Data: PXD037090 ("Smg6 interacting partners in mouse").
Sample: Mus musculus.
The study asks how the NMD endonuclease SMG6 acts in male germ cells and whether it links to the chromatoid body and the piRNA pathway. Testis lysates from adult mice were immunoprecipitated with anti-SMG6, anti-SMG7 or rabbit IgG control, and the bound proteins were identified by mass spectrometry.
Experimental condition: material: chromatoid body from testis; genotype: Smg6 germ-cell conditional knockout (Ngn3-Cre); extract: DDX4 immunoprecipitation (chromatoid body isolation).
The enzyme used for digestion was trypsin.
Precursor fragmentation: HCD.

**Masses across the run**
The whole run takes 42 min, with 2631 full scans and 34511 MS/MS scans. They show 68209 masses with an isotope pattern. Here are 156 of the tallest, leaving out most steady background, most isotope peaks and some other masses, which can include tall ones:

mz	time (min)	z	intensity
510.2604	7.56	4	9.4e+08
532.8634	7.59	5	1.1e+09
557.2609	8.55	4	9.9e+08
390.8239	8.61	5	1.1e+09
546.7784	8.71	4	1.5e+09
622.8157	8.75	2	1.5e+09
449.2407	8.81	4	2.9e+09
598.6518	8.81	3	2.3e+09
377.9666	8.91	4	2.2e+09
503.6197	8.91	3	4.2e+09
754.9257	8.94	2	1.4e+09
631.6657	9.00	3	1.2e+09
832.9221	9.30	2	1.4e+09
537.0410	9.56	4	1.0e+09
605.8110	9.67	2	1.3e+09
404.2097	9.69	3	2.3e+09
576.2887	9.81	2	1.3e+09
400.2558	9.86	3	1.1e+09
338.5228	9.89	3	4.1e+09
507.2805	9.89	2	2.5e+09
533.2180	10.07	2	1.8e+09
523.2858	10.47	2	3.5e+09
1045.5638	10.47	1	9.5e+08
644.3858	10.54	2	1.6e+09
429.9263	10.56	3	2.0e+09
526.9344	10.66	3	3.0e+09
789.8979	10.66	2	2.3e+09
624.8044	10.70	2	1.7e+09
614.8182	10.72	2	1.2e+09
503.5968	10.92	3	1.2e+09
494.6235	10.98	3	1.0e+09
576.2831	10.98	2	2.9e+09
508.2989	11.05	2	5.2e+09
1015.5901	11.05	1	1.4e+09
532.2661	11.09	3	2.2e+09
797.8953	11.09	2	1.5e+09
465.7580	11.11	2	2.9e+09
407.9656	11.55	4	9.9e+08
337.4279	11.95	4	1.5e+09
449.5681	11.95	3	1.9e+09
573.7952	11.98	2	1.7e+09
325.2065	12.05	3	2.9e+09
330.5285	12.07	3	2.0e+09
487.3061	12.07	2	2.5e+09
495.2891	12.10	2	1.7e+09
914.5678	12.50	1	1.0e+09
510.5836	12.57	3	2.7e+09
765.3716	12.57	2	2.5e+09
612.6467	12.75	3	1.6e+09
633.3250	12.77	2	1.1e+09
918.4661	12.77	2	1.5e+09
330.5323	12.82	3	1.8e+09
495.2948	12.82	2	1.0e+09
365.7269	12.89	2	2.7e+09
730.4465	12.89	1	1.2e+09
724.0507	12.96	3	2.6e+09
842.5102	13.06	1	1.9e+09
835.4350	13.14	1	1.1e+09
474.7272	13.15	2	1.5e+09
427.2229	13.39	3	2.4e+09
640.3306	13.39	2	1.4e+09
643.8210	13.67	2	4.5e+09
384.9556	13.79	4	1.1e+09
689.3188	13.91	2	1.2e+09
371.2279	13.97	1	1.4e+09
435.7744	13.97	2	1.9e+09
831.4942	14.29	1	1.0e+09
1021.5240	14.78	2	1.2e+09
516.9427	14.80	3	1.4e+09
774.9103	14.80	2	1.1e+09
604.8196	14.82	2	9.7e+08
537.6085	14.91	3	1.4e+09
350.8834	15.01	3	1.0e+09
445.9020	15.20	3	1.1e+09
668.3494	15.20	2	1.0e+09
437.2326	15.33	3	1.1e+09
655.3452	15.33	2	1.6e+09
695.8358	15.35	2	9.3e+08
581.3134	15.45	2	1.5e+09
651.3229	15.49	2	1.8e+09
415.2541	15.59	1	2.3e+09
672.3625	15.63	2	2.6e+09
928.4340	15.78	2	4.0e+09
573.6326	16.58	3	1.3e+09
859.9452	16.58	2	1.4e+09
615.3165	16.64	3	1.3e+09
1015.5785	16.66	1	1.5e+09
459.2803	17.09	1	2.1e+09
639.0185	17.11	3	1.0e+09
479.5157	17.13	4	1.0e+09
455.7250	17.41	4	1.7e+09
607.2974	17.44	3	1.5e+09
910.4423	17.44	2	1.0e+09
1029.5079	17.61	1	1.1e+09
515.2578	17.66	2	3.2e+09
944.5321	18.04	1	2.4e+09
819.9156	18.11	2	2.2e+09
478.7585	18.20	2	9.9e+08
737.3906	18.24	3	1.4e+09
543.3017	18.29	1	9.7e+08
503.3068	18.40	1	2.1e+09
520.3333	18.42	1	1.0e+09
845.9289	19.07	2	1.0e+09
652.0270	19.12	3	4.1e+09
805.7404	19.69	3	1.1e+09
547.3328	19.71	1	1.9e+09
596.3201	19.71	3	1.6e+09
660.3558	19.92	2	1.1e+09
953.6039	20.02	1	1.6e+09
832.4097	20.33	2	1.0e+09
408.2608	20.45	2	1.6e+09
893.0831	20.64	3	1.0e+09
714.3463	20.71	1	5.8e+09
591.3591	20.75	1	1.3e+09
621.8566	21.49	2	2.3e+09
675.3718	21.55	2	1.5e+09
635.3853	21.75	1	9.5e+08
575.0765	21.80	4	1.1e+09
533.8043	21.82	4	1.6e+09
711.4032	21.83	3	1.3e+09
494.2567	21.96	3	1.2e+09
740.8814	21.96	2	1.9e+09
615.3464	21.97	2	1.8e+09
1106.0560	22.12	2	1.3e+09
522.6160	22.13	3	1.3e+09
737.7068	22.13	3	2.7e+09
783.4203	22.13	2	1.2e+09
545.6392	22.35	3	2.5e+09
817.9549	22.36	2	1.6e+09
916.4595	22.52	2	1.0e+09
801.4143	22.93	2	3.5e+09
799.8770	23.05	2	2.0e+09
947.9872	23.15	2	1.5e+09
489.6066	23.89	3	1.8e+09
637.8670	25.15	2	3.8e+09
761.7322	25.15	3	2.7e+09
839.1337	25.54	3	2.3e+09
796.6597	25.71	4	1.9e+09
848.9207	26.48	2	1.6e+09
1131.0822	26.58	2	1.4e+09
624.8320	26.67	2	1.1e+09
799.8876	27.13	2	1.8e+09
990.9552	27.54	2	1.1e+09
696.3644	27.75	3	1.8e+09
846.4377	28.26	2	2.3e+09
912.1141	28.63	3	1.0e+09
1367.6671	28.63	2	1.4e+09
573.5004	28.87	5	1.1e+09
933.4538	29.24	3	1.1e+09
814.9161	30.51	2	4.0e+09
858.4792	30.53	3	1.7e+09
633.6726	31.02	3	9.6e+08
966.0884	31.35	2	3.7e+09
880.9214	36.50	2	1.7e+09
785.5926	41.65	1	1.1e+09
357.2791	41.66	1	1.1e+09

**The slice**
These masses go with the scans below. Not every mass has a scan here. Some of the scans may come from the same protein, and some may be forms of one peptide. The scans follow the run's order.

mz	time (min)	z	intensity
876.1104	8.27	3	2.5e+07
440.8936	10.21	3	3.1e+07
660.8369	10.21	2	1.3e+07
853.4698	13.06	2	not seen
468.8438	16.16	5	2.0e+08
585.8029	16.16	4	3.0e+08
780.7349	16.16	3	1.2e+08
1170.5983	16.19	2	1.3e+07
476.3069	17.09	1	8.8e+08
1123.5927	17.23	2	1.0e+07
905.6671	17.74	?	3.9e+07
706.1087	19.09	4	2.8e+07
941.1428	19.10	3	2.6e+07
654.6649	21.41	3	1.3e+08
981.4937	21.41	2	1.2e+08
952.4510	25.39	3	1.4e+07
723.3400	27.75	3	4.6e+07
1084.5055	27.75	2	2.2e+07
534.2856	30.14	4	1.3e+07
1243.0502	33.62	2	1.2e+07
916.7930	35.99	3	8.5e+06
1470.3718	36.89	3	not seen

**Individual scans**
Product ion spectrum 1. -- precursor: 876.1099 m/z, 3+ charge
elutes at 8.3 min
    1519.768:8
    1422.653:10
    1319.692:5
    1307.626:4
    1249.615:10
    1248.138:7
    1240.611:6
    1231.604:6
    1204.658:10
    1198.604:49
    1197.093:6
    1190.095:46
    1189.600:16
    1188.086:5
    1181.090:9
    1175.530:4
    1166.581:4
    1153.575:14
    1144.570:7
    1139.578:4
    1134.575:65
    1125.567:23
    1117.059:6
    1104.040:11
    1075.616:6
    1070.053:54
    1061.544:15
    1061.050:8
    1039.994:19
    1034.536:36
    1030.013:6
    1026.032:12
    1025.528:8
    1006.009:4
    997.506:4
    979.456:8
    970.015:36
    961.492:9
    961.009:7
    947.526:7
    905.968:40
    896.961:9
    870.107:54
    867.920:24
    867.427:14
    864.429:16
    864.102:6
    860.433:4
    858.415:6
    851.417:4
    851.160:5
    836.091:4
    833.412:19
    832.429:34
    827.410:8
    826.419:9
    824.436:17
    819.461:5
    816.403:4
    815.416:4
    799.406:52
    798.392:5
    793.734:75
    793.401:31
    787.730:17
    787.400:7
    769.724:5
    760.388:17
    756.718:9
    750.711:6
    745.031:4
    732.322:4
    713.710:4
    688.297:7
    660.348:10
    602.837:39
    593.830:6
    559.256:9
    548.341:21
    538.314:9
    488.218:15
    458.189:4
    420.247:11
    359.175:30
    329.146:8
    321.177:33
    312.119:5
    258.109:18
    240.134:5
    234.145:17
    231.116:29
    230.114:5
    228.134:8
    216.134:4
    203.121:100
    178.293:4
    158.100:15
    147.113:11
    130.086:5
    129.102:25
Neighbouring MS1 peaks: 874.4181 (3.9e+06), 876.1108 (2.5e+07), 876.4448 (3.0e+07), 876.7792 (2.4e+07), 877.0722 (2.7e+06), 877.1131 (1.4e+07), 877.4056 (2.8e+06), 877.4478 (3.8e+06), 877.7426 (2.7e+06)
Labelled peaks: no assignments
Leading candidate: not identified

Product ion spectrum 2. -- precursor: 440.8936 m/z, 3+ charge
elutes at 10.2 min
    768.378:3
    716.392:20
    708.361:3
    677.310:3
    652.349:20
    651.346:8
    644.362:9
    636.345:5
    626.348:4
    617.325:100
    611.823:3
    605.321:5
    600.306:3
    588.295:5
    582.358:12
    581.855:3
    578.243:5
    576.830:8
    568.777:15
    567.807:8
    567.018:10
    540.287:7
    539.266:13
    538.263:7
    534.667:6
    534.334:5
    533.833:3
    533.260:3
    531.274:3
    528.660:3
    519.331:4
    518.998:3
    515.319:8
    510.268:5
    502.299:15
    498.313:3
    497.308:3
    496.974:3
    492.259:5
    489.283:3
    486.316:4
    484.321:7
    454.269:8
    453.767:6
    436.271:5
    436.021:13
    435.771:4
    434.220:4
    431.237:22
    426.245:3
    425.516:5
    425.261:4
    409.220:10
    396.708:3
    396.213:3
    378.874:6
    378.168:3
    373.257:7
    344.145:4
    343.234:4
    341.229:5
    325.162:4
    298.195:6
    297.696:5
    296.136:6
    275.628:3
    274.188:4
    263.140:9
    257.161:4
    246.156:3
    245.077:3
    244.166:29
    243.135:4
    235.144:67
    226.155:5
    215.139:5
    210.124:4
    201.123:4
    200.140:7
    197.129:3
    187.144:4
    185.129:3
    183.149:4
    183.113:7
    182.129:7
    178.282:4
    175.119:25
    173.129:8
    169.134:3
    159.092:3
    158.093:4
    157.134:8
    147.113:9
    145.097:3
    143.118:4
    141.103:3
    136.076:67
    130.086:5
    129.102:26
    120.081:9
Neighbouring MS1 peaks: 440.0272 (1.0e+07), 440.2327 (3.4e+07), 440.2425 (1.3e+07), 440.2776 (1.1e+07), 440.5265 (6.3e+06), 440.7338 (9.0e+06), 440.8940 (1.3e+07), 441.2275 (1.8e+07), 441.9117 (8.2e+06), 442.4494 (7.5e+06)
Labelled peaks: y(1) 147.113; y(2) 244.166; y(5) 515.319; y(6) 644.362; y(10)++ 531.274; b(5) 578.243; b(6) 677.310; y(1)-H2O 129.102; y(1)-NH3 130.086; y(2)-H2O 226.155; y(5)-H2O 497.308; y(6)-H2O 626.348
Leading candidate: MKGTC(+57.02)VEGTIPK
Conf.: 90%
Could also be: none
From: Ubiquitin carboxyl-terminal hydrolase 7 (Usp7, Q6A4J8)

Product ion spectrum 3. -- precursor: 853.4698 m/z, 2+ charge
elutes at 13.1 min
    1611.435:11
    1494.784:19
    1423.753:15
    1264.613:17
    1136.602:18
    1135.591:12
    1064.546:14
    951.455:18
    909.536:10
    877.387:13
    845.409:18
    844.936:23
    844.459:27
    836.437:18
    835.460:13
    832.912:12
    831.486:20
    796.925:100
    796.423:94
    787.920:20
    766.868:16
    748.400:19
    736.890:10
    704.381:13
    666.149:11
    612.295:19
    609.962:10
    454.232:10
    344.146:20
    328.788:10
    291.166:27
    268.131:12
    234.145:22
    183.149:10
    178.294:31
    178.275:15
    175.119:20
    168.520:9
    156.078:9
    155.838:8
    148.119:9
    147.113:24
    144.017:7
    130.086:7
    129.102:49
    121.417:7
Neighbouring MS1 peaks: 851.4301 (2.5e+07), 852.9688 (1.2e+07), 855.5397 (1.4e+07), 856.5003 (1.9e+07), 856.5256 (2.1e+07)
Labelled peaks: y(1) 147.113; y(2) 234.145; y(3) 291.166; y(4) 454.232; y(6) 612.295; y(8) 796.423; y(11) 1136.602; y(14)++ 704.381; y(15) 1494.784; y(1)-H2O 129.102; y(1)-NH3 130.086; y(16)-NH3++ 787.920; a(2) 183.149; precursor-NH3++ 844.459
Leading candidate: IPSTAVSRPIATGYGSK with an M+1 precursor
Conf.: 99%
Could also be: none
From: Intraflagellar transport protein 88 homolog (Ift88, Q61371)

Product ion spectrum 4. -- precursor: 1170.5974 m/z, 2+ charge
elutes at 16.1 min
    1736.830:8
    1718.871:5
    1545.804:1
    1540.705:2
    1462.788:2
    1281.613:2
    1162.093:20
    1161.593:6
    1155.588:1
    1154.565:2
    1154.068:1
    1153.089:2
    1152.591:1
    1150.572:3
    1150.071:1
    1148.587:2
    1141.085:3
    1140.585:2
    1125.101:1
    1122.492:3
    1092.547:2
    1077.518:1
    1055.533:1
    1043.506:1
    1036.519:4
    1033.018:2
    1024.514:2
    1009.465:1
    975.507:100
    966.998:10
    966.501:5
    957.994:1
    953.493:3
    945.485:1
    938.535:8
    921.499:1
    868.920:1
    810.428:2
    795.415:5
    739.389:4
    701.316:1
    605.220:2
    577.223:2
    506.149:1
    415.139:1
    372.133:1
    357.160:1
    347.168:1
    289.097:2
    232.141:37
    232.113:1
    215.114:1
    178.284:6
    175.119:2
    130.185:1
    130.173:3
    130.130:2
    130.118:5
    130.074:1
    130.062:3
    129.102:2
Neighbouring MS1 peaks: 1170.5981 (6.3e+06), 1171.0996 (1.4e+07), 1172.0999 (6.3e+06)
Labelled peaks: y(1) 175.119; y(2) 232.141; y(3) 347.168; y(7) 795.415; y(18)++ 975.507; y(19)++ 1033.018; y(2)-NH3 215.114; y(10)-NH3 1092.547; y(14)-NH3 1462.788; y(18)-H2O++ 966.501; y(18)-NH3++ 966.998; y(19)-NH3++ 1024.514; precursor-H2O++ 1161.593; precursor-NH3++ 1162.093; internal PNC(+57.02) 372.133
Leading candidate: FKDPNC(+57.02)VGTVLASRPHTLDGR
Conf.: 90%
Could also be: none
From: DAZ-associated protein 1 (Dazap1, Q9JII5)

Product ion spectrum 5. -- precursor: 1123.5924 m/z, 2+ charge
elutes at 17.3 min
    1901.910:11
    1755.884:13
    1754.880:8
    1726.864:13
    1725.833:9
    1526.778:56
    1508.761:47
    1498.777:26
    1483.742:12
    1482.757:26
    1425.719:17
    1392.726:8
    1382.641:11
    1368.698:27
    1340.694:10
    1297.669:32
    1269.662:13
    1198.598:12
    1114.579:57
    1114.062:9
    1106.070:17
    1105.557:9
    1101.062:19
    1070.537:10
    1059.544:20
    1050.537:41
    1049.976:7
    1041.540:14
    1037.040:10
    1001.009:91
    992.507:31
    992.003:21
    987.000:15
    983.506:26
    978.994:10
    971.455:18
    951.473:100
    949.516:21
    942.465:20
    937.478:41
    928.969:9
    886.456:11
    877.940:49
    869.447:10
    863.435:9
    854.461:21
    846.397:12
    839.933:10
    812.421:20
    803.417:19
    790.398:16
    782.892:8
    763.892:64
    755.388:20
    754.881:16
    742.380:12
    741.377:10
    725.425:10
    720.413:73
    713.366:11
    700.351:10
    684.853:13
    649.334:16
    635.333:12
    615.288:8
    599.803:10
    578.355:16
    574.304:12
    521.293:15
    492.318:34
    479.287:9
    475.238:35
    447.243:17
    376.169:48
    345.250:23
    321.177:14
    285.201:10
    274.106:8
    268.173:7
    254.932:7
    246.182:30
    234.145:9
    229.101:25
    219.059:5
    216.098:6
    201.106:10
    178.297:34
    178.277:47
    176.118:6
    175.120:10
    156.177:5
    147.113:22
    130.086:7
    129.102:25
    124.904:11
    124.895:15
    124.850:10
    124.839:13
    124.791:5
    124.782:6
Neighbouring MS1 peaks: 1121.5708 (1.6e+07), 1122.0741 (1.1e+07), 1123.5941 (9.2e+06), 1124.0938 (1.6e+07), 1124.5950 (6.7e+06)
Labelled peaks: y(1) 147.113; y(2) 246.182; y(3) 345.250; y(4) 492.318; y(6) 720.413; y(9) 949.516; y(13) 1392.726; y(19)++ 1059.544; b(2) 285.201; b(4) 479.287; b(5) 578.355; b(6) 725.425; b(7) 854.461; b(8) 983.506; b(9) 1070.537; b(10) 1198.598; b(10)++ 599.803; b(11) 1297.669; b(11)++ 649.334; b(12) 1368.698; b(12)++ 684.853; b(13) 1425.719; b(13)++ 713.366; b(14) 1526.778; b(14)++ 763.892; b(15)++ 812.421; b(16) 1754.880; b(16)++ 877.940; b(17) 1901.910; b(17)++ 951.473; b(18)++ 1001.009; b(19)++ 1050.537; y(1)-H2O 129.102; y(1)-NH3 130.086; b(2)-NH3 268.173; b(14)-H2O 1508.761; b(14)-H2O++ 754.881; b(14)-NH3++ 755.388; b(15)-H2O++ 803.417; b(17)-H2O++ 942.465; b(18)-H2O++ 992.003; b(18)-NH3++ 992.507; b(19)-H2O++ 1041.540; a(14) 1498.777; a(16) 1726.864; precursor-H2O++ 1114.579; internal PM-CO 201.106; internal SQ 216.098; internal PM 229.101; internal PMF 376.169; internal PMFV 475.238; internal PMFVV 574.304; b(16) isotope 1755.884
Leading candidate: KRGHVFEESQVAGTPMFVVK
Conf.: 99%
Could also be: none
From: Elongation factor 2 (Eef2, P58252)

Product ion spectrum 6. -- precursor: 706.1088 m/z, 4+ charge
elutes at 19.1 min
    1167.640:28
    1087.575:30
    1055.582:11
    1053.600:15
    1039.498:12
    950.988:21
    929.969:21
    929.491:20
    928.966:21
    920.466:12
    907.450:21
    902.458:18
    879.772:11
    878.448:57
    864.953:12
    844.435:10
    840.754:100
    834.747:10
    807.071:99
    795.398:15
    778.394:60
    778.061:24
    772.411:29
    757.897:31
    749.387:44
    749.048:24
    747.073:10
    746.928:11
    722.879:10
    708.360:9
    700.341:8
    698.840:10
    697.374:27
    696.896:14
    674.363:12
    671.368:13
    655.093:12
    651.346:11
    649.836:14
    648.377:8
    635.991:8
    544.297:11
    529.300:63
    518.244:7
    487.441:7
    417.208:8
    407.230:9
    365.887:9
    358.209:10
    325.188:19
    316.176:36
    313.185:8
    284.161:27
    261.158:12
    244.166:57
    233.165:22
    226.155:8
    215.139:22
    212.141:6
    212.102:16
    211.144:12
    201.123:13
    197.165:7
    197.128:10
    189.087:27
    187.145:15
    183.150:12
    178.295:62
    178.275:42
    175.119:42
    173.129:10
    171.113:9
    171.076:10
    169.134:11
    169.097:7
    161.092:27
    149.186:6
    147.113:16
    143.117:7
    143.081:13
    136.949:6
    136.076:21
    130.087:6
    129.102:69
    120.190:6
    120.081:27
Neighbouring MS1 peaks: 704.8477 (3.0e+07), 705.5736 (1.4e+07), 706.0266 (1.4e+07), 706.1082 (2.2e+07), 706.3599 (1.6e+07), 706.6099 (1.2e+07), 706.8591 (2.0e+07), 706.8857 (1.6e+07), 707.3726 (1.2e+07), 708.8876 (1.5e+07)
Labelled peaks: y(1) 175.119; y(6) 674.363; y(10)++ 529.300; y(17)++ 902.458; y(18)++ 950.988; y(22)+++ 778.061; y(23)+++ 807.071; y(24)+++ 840.754; y(25)+++ 878.448; b(2) 189.087; b(2)-H2O 171.076; b(3)-H2O 284.161; a(2) 161.092; y(22)+++ isotope 778.394
Leading candidate: TSLTSSMGRPMTGTIQDGVARPMTAVR
Conf.: 90%
Could also be: none
From: Intraflagellar transport protein 88 homolog (Ift88, Q61371)

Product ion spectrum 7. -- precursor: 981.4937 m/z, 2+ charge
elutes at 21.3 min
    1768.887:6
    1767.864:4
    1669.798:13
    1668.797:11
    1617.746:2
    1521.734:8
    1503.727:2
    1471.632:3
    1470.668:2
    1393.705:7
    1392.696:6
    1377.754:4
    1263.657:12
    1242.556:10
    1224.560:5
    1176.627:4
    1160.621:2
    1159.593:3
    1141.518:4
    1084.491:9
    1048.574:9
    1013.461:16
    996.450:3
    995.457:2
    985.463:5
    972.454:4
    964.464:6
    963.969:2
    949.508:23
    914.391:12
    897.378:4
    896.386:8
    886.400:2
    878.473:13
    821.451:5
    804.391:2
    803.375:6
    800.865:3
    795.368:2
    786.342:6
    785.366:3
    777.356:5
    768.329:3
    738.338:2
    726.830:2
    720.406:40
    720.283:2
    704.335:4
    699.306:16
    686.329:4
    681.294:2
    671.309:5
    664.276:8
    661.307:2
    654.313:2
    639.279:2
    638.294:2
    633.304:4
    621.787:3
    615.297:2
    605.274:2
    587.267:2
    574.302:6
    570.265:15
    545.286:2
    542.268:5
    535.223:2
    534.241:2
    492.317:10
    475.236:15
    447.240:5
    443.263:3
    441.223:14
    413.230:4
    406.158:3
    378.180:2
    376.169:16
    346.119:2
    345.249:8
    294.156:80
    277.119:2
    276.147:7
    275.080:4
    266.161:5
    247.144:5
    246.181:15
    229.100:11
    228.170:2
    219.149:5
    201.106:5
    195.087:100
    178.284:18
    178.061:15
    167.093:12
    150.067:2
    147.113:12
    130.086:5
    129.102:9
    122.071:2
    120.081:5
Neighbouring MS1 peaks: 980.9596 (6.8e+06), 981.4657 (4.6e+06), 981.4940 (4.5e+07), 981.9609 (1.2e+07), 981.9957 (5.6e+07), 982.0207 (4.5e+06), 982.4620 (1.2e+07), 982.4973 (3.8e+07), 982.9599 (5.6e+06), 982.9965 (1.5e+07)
Against scan 5, the neutral mass is about 284.20 Da lighter. Recurring here: scan 5's y(1), y(2), y(3), y(4), y(6), y(9) and y(13). Moved by the same mass: scan 5's b(4) to 195.087 (b(2) here), b(5) to 294.156 (b(3) here), b(6) to 441.223 (b(4) here), b(7) to 570.265 (b(5) here), b(8) to 699.306 (b(6) here).
Labelled peaks: y(1) 147.113; y(2) 246.181; y(3) 345.249; y(4) 492.317; y(6) 720.406; y(7) 821.451; y(8) 878.473; y(9) 949.508; y(10) 1048.574; y(11) 1176.627; y(12) 1263.657; y(13) 1392.696; y(14) 1521.734; y(15) 1668.797; y(16) 1767.864; b(2) 195.087; b(3) 294.156; b(4) 441.223; b(5) 570.265; b(6) 699.306; b(7) 786.342; b(8) 914.391; b(9) 1013.461; b(10) 1084.491; b(11) 1141.518; b(12) 1242.556; b(12)++ 621.787; b(14) 1470.668; b(15) 1617.746; y(1)-H2O 129.102; y(1)-NH3 130.086; y(2)-H2O 228.170; y(11)-NH3 1159.593; y(14)-H2O 1503.727; b(3)-H2O 276.147; b(6)-H2O 681.294; b(7)-H2O 768.329; b(8)-H2O 896.386; b(8)-NH3 897.378; b(9)-H2O 995.457; b(9)-NH3 996.450; b(10)-NH3++ 534.241; b(12)-H2O 1224.560; b(13)-H2O++ 661.307; b(14)-H2O++ 726.830; b(15)-NH3++ 800.865; a(2) 167.093; a(3) 266.161; a(5) 542.268; a(6) 671.309; a(8) 886.400; a(9) 985.463; internal PM-CO 201.106; internal VF-CO 219.149; internal PM 229.100; internal VF 247.144; internal EES 346.119; internal MFV 378.180; internal FEE 406.158; internal PMFV 475.236; internal PMFVV 574.302; immonium F 120.081; y(13) isotope 1393.705; y(15) isotope 1669.798
Leading candidate: GHVFEESQVAGTPMFVVK
Conf.: 99%
Could also be: none
From: Elongation factor 2 (Eef2, P58252)

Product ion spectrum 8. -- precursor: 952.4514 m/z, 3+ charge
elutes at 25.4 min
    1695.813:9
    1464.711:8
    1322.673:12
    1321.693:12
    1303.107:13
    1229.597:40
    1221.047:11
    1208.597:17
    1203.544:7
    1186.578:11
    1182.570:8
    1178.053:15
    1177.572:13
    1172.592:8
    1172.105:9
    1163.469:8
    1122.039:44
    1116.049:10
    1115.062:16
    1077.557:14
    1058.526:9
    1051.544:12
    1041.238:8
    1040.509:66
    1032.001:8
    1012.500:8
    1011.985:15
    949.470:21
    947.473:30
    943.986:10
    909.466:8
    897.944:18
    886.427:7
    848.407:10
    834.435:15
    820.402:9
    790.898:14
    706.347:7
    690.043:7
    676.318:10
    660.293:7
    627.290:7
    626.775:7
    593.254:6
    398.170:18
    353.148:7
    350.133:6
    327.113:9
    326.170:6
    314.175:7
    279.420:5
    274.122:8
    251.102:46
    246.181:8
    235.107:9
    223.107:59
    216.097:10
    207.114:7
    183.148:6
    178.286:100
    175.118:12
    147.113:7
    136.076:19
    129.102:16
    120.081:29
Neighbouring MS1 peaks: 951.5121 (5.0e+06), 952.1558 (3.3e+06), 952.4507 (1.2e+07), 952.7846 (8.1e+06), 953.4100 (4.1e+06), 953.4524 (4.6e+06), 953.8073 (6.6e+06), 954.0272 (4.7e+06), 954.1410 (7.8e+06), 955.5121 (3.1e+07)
Labelled peaks: y(1) 175.118; y(6) 706.347; y(7) 834.435; y(8) 949.470; y(9) 1077.557; y(10) 1208.597; y(11) 1321.693; y(13)++ 790.898; y(14) 1695.813; y(14)++ 848.407; y(15)++ 897.944; y(16)++ 947.473; y(17)++ 1011.985; y(18)++ 1040.509; y(19)++ 1122.039; y(21)++ 1229.597; y(22)++ 1303.107; b(2) 251.102; b(3) 398.170; y(18)-NH3++ 1032.001; y(20)-NH3++ 1177.572; a(2) 223.107; internal FS-CO 207.114; internal SQ 216.097; internal FS 235.107; internal YGE 350.133; immonium F 120.081; immonium Y 136.076
Leading candidate: SYFSQYGEVVDC(+57.02)VIMKDKTTNQSR
Conf.: 99%
Could also be: none
From: DAZ-associated protein 1 (Dazap1, Q9JII5)

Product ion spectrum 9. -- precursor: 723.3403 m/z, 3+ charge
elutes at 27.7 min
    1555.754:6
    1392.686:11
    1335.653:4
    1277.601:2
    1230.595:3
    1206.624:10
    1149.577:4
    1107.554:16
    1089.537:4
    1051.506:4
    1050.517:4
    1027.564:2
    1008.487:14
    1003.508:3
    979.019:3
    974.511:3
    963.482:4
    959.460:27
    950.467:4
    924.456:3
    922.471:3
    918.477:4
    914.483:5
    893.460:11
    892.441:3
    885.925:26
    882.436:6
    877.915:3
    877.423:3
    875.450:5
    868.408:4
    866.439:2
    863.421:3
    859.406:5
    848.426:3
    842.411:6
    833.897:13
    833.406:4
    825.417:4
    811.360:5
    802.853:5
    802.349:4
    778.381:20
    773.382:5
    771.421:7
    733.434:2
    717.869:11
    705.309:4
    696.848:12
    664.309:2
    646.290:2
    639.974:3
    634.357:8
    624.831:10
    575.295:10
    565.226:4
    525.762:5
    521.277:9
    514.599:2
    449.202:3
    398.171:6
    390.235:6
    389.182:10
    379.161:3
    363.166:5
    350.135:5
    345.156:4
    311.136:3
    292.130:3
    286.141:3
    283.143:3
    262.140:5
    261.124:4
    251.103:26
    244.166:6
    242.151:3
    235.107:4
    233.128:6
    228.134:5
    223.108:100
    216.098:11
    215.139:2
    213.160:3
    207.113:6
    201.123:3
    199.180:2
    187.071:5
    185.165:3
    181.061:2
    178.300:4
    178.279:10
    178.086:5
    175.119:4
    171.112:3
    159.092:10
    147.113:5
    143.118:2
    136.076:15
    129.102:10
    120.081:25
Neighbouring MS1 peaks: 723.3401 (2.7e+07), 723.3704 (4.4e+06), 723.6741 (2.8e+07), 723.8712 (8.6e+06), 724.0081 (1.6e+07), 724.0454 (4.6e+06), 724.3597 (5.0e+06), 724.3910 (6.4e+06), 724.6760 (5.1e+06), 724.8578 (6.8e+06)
Compared with scan 8, this peptide measures about 687.33 Da lighter. Recurring here: that scan's b(2) and b(3). Shifted by that mass, divided by the ion's charge: that scan's y(8) to 262.140 (y(2) here), y(10) to 521.277 (y(4) here), y(11) to 634.357 (y(5) here), y(14) to 1008.487 (y(8) here), y(18)++ to 696.848 (y(12)++ here).
Labelled peaks: y(1) 147.113; y(2) 262.140; y(3) 390.235; y(4) 521.277; y(5) 634.357; y(6) 733.434; y(7) 893.460; y(8) 1008.487; y(9) 1107.554; y(10) 1206.624; y(12) 1392.686; y(12)++ 696.848; y(13) 1555.754; y(13)++ 778.381; y(14)++ 842.411; y(15)++ 885.925; y(16)++ 959.460; y(16)+++ 639.974; b(2) 251.103; b(3) 398.171; y(1)-H2O 129.102; y(7)-H2O 875.450; y(9)-H2O 1089.537; y(14)-H2O++ 833.406; y(14)-NH3++ 833.897; a(2) 223.108; internal VI-CO 185.165; internal GE 187.071; internal FS-CO 207.113; internal VI 213.160; internal SQ 216.098; internal FS 235.107; internal GEV 286.141; internal QY 292.130; internal FSQ-H2O 345.156; internal YGE 350.135; internal FSQ 363.166; internal SQY 379.161; internal YGEV 449.202; immonium F 120.081; immonium Y 136.076
Leading candidate: SYFSQYGEVVDC(+57.02)VIMKDK
Conf.: 99%
Could also be: none
From: DAZ-associated protein 1 (Dazap1, Q9JII5)

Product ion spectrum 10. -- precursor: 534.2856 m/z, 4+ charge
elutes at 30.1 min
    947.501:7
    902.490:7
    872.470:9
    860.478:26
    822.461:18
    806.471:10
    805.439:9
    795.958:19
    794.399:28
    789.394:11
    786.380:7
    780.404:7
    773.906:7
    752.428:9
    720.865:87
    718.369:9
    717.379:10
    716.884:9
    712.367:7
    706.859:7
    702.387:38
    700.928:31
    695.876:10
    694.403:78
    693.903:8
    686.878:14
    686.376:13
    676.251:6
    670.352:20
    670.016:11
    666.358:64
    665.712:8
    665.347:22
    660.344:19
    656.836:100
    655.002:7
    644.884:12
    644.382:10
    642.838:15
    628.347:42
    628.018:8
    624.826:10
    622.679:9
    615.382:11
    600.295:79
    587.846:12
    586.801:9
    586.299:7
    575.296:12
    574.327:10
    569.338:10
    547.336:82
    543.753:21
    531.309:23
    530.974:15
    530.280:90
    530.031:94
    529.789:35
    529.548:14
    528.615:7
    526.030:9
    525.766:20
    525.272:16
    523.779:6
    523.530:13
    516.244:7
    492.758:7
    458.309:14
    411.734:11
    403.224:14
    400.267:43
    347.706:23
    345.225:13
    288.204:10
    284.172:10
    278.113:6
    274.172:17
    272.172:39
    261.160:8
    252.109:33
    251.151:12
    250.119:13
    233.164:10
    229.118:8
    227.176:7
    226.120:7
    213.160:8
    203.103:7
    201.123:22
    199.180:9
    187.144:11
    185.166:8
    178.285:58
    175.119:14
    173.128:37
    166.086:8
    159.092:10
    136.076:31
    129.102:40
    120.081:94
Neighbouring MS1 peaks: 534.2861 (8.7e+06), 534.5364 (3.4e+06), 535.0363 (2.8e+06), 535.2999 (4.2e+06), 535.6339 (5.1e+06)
Labelled peaks: y(1) 175.119; y(2) 272.172; y(3) 400.267; y(4) 547.336; y(4)++ 274.172; y(5) 694.403; y(5)++ 347.706; y(6) 822.461; y(6)++ 411.734; y(13)++ 795.958; y(13)+++ 530.974; y(14)++ 860.478; y(15)+++ 628.347; y(16)+++ 666.358; b(2) 252.109; b(9)++ 543.753; b(10)++ 600.295; b(11)++ 656.836; b(12)++ 720.865; b(13)++ 794.399; y(6)-NH3 805.439; y(6)-NH3++ 403.224; precursor-NH3++++ 530.031; internal LL-CO 199.180; internal DL-CO 201.123; internal LL 227.176; internal DL 229.118; internal NY-CO 250.119; internal NY 278.113; immonium F 120.081; immonium Y 136.076; precursor-NH3++++ isotope 530.280; y(13)+++ isotope 531.309
Leading candidate: HNYEGTLRDLLQFFKPR
Conf.: 99%
Could also be: none
From: Ubiquitin carboxyl-terminal hydrolase 7 (Usp7, Q6A4J8)

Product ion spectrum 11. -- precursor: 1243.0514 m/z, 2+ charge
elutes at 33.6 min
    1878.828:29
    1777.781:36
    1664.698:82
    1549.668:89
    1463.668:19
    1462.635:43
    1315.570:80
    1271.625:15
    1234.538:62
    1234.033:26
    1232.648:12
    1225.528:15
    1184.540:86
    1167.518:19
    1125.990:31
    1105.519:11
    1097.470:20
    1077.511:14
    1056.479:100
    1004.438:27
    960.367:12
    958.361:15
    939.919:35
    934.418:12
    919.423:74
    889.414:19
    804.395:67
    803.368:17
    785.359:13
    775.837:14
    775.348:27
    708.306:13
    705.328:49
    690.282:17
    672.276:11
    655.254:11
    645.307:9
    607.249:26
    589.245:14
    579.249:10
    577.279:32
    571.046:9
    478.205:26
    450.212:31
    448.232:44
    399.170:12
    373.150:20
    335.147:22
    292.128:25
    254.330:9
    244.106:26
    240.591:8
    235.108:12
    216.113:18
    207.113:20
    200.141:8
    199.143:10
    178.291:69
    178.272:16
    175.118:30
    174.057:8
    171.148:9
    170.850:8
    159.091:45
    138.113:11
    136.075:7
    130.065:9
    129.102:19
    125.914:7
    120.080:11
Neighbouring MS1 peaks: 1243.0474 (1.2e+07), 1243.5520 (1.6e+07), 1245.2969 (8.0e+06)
Labelled peaks: y(1) 175.118; y(2) 335.147; y(3) 448.232; y(4) 577.279; y(5) 705.328; y(6) 804.395; y(7) 919.423; y(8) 1056.479; y(9) 1184.540; y(10) 1315.570; y(11) 1462.635; y(12) 1549.668; y(12)++ 775.348; y(13) 1664.698; y(14) 1777.781; y(15) 1878.828; y(15)++ 939.919; y(16)++ 1004.438; y(17)++ 1097.470; y(18)++ 1125.990; b(2) 235.108; b(3) 292.128; b(4) 478.205; b(5) 607.249; b(6) 708.306; y(9)-NH3 1167.518; b(5)-H2O 589.245; b(6)-H2O 690.282; b(7)-H2O 803.368; a(2) 207.113; a(4) 450.212; a(5) 579.249; precursor-H2O++ 1234.033; precursor-NH3++ 1234.538; internal GW-CO 216.113; internal GW 244.106; internal GWE 373.150; immonium F 120.080; immonium W 159.091
Leading candidate: SFGWETLDSFMQHDVQELC(+57.02)R
Conf.: 99%
Could also be: none
From: Ubiquitin carboxyl-terminal hydrolase 7 (Usp7, Q6A4J8)

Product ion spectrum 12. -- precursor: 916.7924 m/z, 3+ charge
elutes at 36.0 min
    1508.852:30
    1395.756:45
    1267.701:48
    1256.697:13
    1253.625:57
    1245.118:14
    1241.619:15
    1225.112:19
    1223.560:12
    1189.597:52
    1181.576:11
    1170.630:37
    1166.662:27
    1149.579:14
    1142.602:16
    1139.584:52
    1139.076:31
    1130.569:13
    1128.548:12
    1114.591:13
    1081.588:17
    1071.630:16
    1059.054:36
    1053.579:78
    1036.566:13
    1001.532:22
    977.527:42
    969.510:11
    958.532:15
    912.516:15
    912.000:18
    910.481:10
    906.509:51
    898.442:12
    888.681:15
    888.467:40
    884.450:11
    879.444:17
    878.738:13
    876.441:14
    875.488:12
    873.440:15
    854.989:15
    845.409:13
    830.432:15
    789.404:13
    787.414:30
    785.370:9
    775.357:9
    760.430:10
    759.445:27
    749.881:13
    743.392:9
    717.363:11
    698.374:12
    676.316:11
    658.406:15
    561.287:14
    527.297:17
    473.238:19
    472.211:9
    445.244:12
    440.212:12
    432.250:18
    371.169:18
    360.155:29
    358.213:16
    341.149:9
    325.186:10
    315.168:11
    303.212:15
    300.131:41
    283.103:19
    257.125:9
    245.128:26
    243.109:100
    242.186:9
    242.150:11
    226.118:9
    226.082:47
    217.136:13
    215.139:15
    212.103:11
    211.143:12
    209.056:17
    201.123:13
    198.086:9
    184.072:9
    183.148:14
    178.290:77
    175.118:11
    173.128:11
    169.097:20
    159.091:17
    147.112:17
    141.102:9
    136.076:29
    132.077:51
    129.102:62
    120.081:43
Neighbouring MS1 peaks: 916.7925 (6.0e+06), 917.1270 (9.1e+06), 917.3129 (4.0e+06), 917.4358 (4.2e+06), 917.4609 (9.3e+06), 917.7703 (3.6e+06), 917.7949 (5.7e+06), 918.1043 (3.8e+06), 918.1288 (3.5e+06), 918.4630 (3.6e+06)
Labelled peaks: y(1) 147.112; y(2) 303.212; y(5) 658.406; y(6) 759.445; y(7) 906.509; y(8) 1053.579; y(8)++ 527.297; y(9) 1166.662; y(10) 1267.701; y(11) 1395.756; y(12) 1508.852; y(14)++ 854.989; y(15)++ 912.000; y(16)++ 977.527; y(17)++ 1059.054; y(18)++ 1139.076; y(19)++ 1189.597; y(20)++ 1225.112; y(21)++ 1253.625; b(2) 243.109; b(3) 300.131; b(4) 371.169; b(5) 472.211; y(1)-H2O 129.102; y(7)-NH3++ 445.244; y(8)-NH3 1036.566; y(18)-NH3++ 1130.569; y(21)-NH3++ 1245.118; b(2)-NH3 226.082; b(3)-NH3 283.103; internal SL-CO 173.128; internal SL 201.123; internal TL 215.139; internal LQ 242.150; internal QGA 257.125; internal NSL 315.168; immonium F 120.081; immonium Y 136.076; y(18)++ isotope 1139.584
Leading candidate: NQGATC(+57.02)YMNSLLQTLFFTNQLRK
Conf.: 99%
Could also be: none
From: Ubiquitin carboxyl-terminal hydrolase 7 (Usp7, Q6A4J8)

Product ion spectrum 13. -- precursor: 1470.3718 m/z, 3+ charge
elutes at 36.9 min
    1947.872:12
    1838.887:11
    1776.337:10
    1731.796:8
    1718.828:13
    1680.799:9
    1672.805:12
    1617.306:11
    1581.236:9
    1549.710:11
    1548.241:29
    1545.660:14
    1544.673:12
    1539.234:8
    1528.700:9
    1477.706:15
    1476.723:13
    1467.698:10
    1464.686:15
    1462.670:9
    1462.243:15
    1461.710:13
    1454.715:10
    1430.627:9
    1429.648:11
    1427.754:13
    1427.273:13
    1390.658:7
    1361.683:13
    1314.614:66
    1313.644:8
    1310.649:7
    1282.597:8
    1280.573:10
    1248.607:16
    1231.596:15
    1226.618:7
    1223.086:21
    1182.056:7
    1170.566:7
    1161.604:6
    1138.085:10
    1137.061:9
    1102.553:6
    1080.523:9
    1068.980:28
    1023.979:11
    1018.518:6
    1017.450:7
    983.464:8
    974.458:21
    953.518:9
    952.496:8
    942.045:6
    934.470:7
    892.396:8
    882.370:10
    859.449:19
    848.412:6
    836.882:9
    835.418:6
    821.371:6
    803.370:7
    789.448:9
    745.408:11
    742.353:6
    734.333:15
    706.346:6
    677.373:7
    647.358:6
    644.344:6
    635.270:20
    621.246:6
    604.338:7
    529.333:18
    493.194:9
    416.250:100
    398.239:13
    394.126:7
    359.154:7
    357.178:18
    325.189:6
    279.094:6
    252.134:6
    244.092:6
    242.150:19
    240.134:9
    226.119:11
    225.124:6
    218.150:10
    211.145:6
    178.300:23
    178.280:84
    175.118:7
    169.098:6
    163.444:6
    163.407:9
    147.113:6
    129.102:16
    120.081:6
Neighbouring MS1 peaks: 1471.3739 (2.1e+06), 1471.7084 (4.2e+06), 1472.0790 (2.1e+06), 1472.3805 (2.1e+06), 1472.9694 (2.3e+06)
Labelled peaks: y(1) 147.113; y(2) 218.150; y(4) 416.250; y(5) 529.333; y(7) 745.408; y(8) 859.449; y(12) 1314.614; y(13) 1429.648; y(14) 1544.673; y(15)++ 836.882; y(17) 1947.872; y(17)++ 974.458; y(18)++ 1023.979; y(19)++ 1080.523; y(20)++ 1137.061; y(22)++ 1223.086; y(28)++ 1581.236; y(30)++ 1680.799; b(2) 242.150; b(3) 357.178; b(5) 635.270; b(6) 734.333; b(7) 821.371; b(11) 1248.607; b(12) 1361.683; b(13) 1476.723; b(15) 1718.828; b(19)++ 1068.980; b(21)++ 1182.056; b(22)++ 1231.596; b(27)++ 1548.241; y(1)-H2O 129.102; y(4)-H2O 398.239; y(16)-NH3++ 892.396; b(2)-NH3 225.124; b(7)-H2O 803.370; b(27)-H2O++ 1539.234; precursor-NH3+++ 1464.686; internal LP 211.145; internal QD 244.092; internal DY 279.094; internal KDD 359.154; internal DYD 394.126; internal DYDV 493.194; immonium F 120.081
Leading candidate: IQDYDVSLDKALDELMDGDIIVFQKDDPENDNSELPTAK
Conf.: 99%
Could also be: none
From: Ubiquitin carboxyl-terminal hydrolase 7 (Usp7, Q6A4J8)

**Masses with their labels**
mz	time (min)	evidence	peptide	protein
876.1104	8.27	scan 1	unassigned	-
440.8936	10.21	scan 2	MKGTC(+57.02)VEGTIPK	Usp7
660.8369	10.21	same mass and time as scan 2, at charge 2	MKGTC(+57.02)VEGTIPK	Usp7
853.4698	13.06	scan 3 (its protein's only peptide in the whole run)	IPSTAVSRPIATGYGSK with an M+1 precursor	Ift88 (rests on one peptide)
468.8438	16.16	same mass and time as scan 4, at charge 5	FKDPNC(+57.02)VGTVLASRPHTLDGR	Dazap1
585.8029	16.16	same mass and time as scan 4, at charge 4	FKDPNC(+57.02)VGTVLASRPHTLDGR	Dazap1
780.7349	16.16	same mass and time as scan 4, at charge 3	FKDPNC(+57.02)VGTVLASRPHTLDGR	Dazap1
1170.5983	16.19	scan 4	FKDPNC(+57.02)VGTVLASRPHTLDGR	Dazap1
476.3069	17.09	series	probably an ethoxylated polymer, one of a series with steps of C2H4O	-
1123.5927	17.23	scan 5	KRGHVFEESQVAGTPMFVVK	Eef2
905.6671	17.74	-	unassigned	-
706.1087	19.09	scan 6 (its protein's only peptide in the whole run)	TSLTSSMGRPMTGTIQDGVARPMTAVR	Ift88 (rests on one peptide)
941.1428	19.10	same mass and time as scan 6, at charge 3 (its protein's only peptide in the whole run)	TSLTSSMGRPMTGTIQDGVARPMTAVR	Ift88 (rests on one peptide)
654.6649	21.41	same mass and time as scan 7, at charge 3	GHVFEESQVAGTPMFVVK	Eef2
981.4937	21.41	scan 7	GHVFEESQVAGTPMFVVK	Eef2
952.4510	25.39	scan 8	SYFSQYGEVVDC(+57.02)VIMKDKTTNQSR	Dazap1
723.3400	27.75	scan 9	SYFSQYGEVVDC(+57.02)VIMKDK	Dazap1
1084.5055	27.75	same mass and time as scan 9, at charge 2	SYFSQYGEVVDC(+57.02)VIMKDK	Dazap1
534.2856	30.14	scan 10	HNYEGTLRDLLQFFKPR	Usp7
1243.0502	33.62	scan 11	SFGWETLDSFMQHDVQELC(+57.02)R	Usp7
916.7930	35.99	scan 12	NQGATC(+57.02)YMNSLLQTLFFTNQLRK	Usp7
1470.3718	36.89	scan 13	IQDYDVSLDKALDELMDGDIIVFQKDDPENDNSELPTAK	Usp7

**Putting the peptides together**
- Scans 2, 10, 11, 12 and 13: 5 peptides of Ubiquitin carboxyl-terminal hydrolase 7 (Usp7, Q6A4J8). These scans cover residues 219-241, 283-302, 312-323, 747-785 and 856-872 of its 1103 residues.
- Scans 3 and 6: 2 peptides of Intraflagellar transport protein 88 homolog (Ift88, Q61371). These scans cover residues 55-98 of its 824 residues.
- Scans 4, 8 and 9: 3 peptides of DAZ-associated protein 1 (Dazap1, Q9JII5). These scans cover residues 28-51 and 58-78 of its 406 residues.
- Scans 5 and 7: 2 peptides of Elongation factor 2 (Eef2, P58252). These scans cover residues 766-785 of its 858 residues.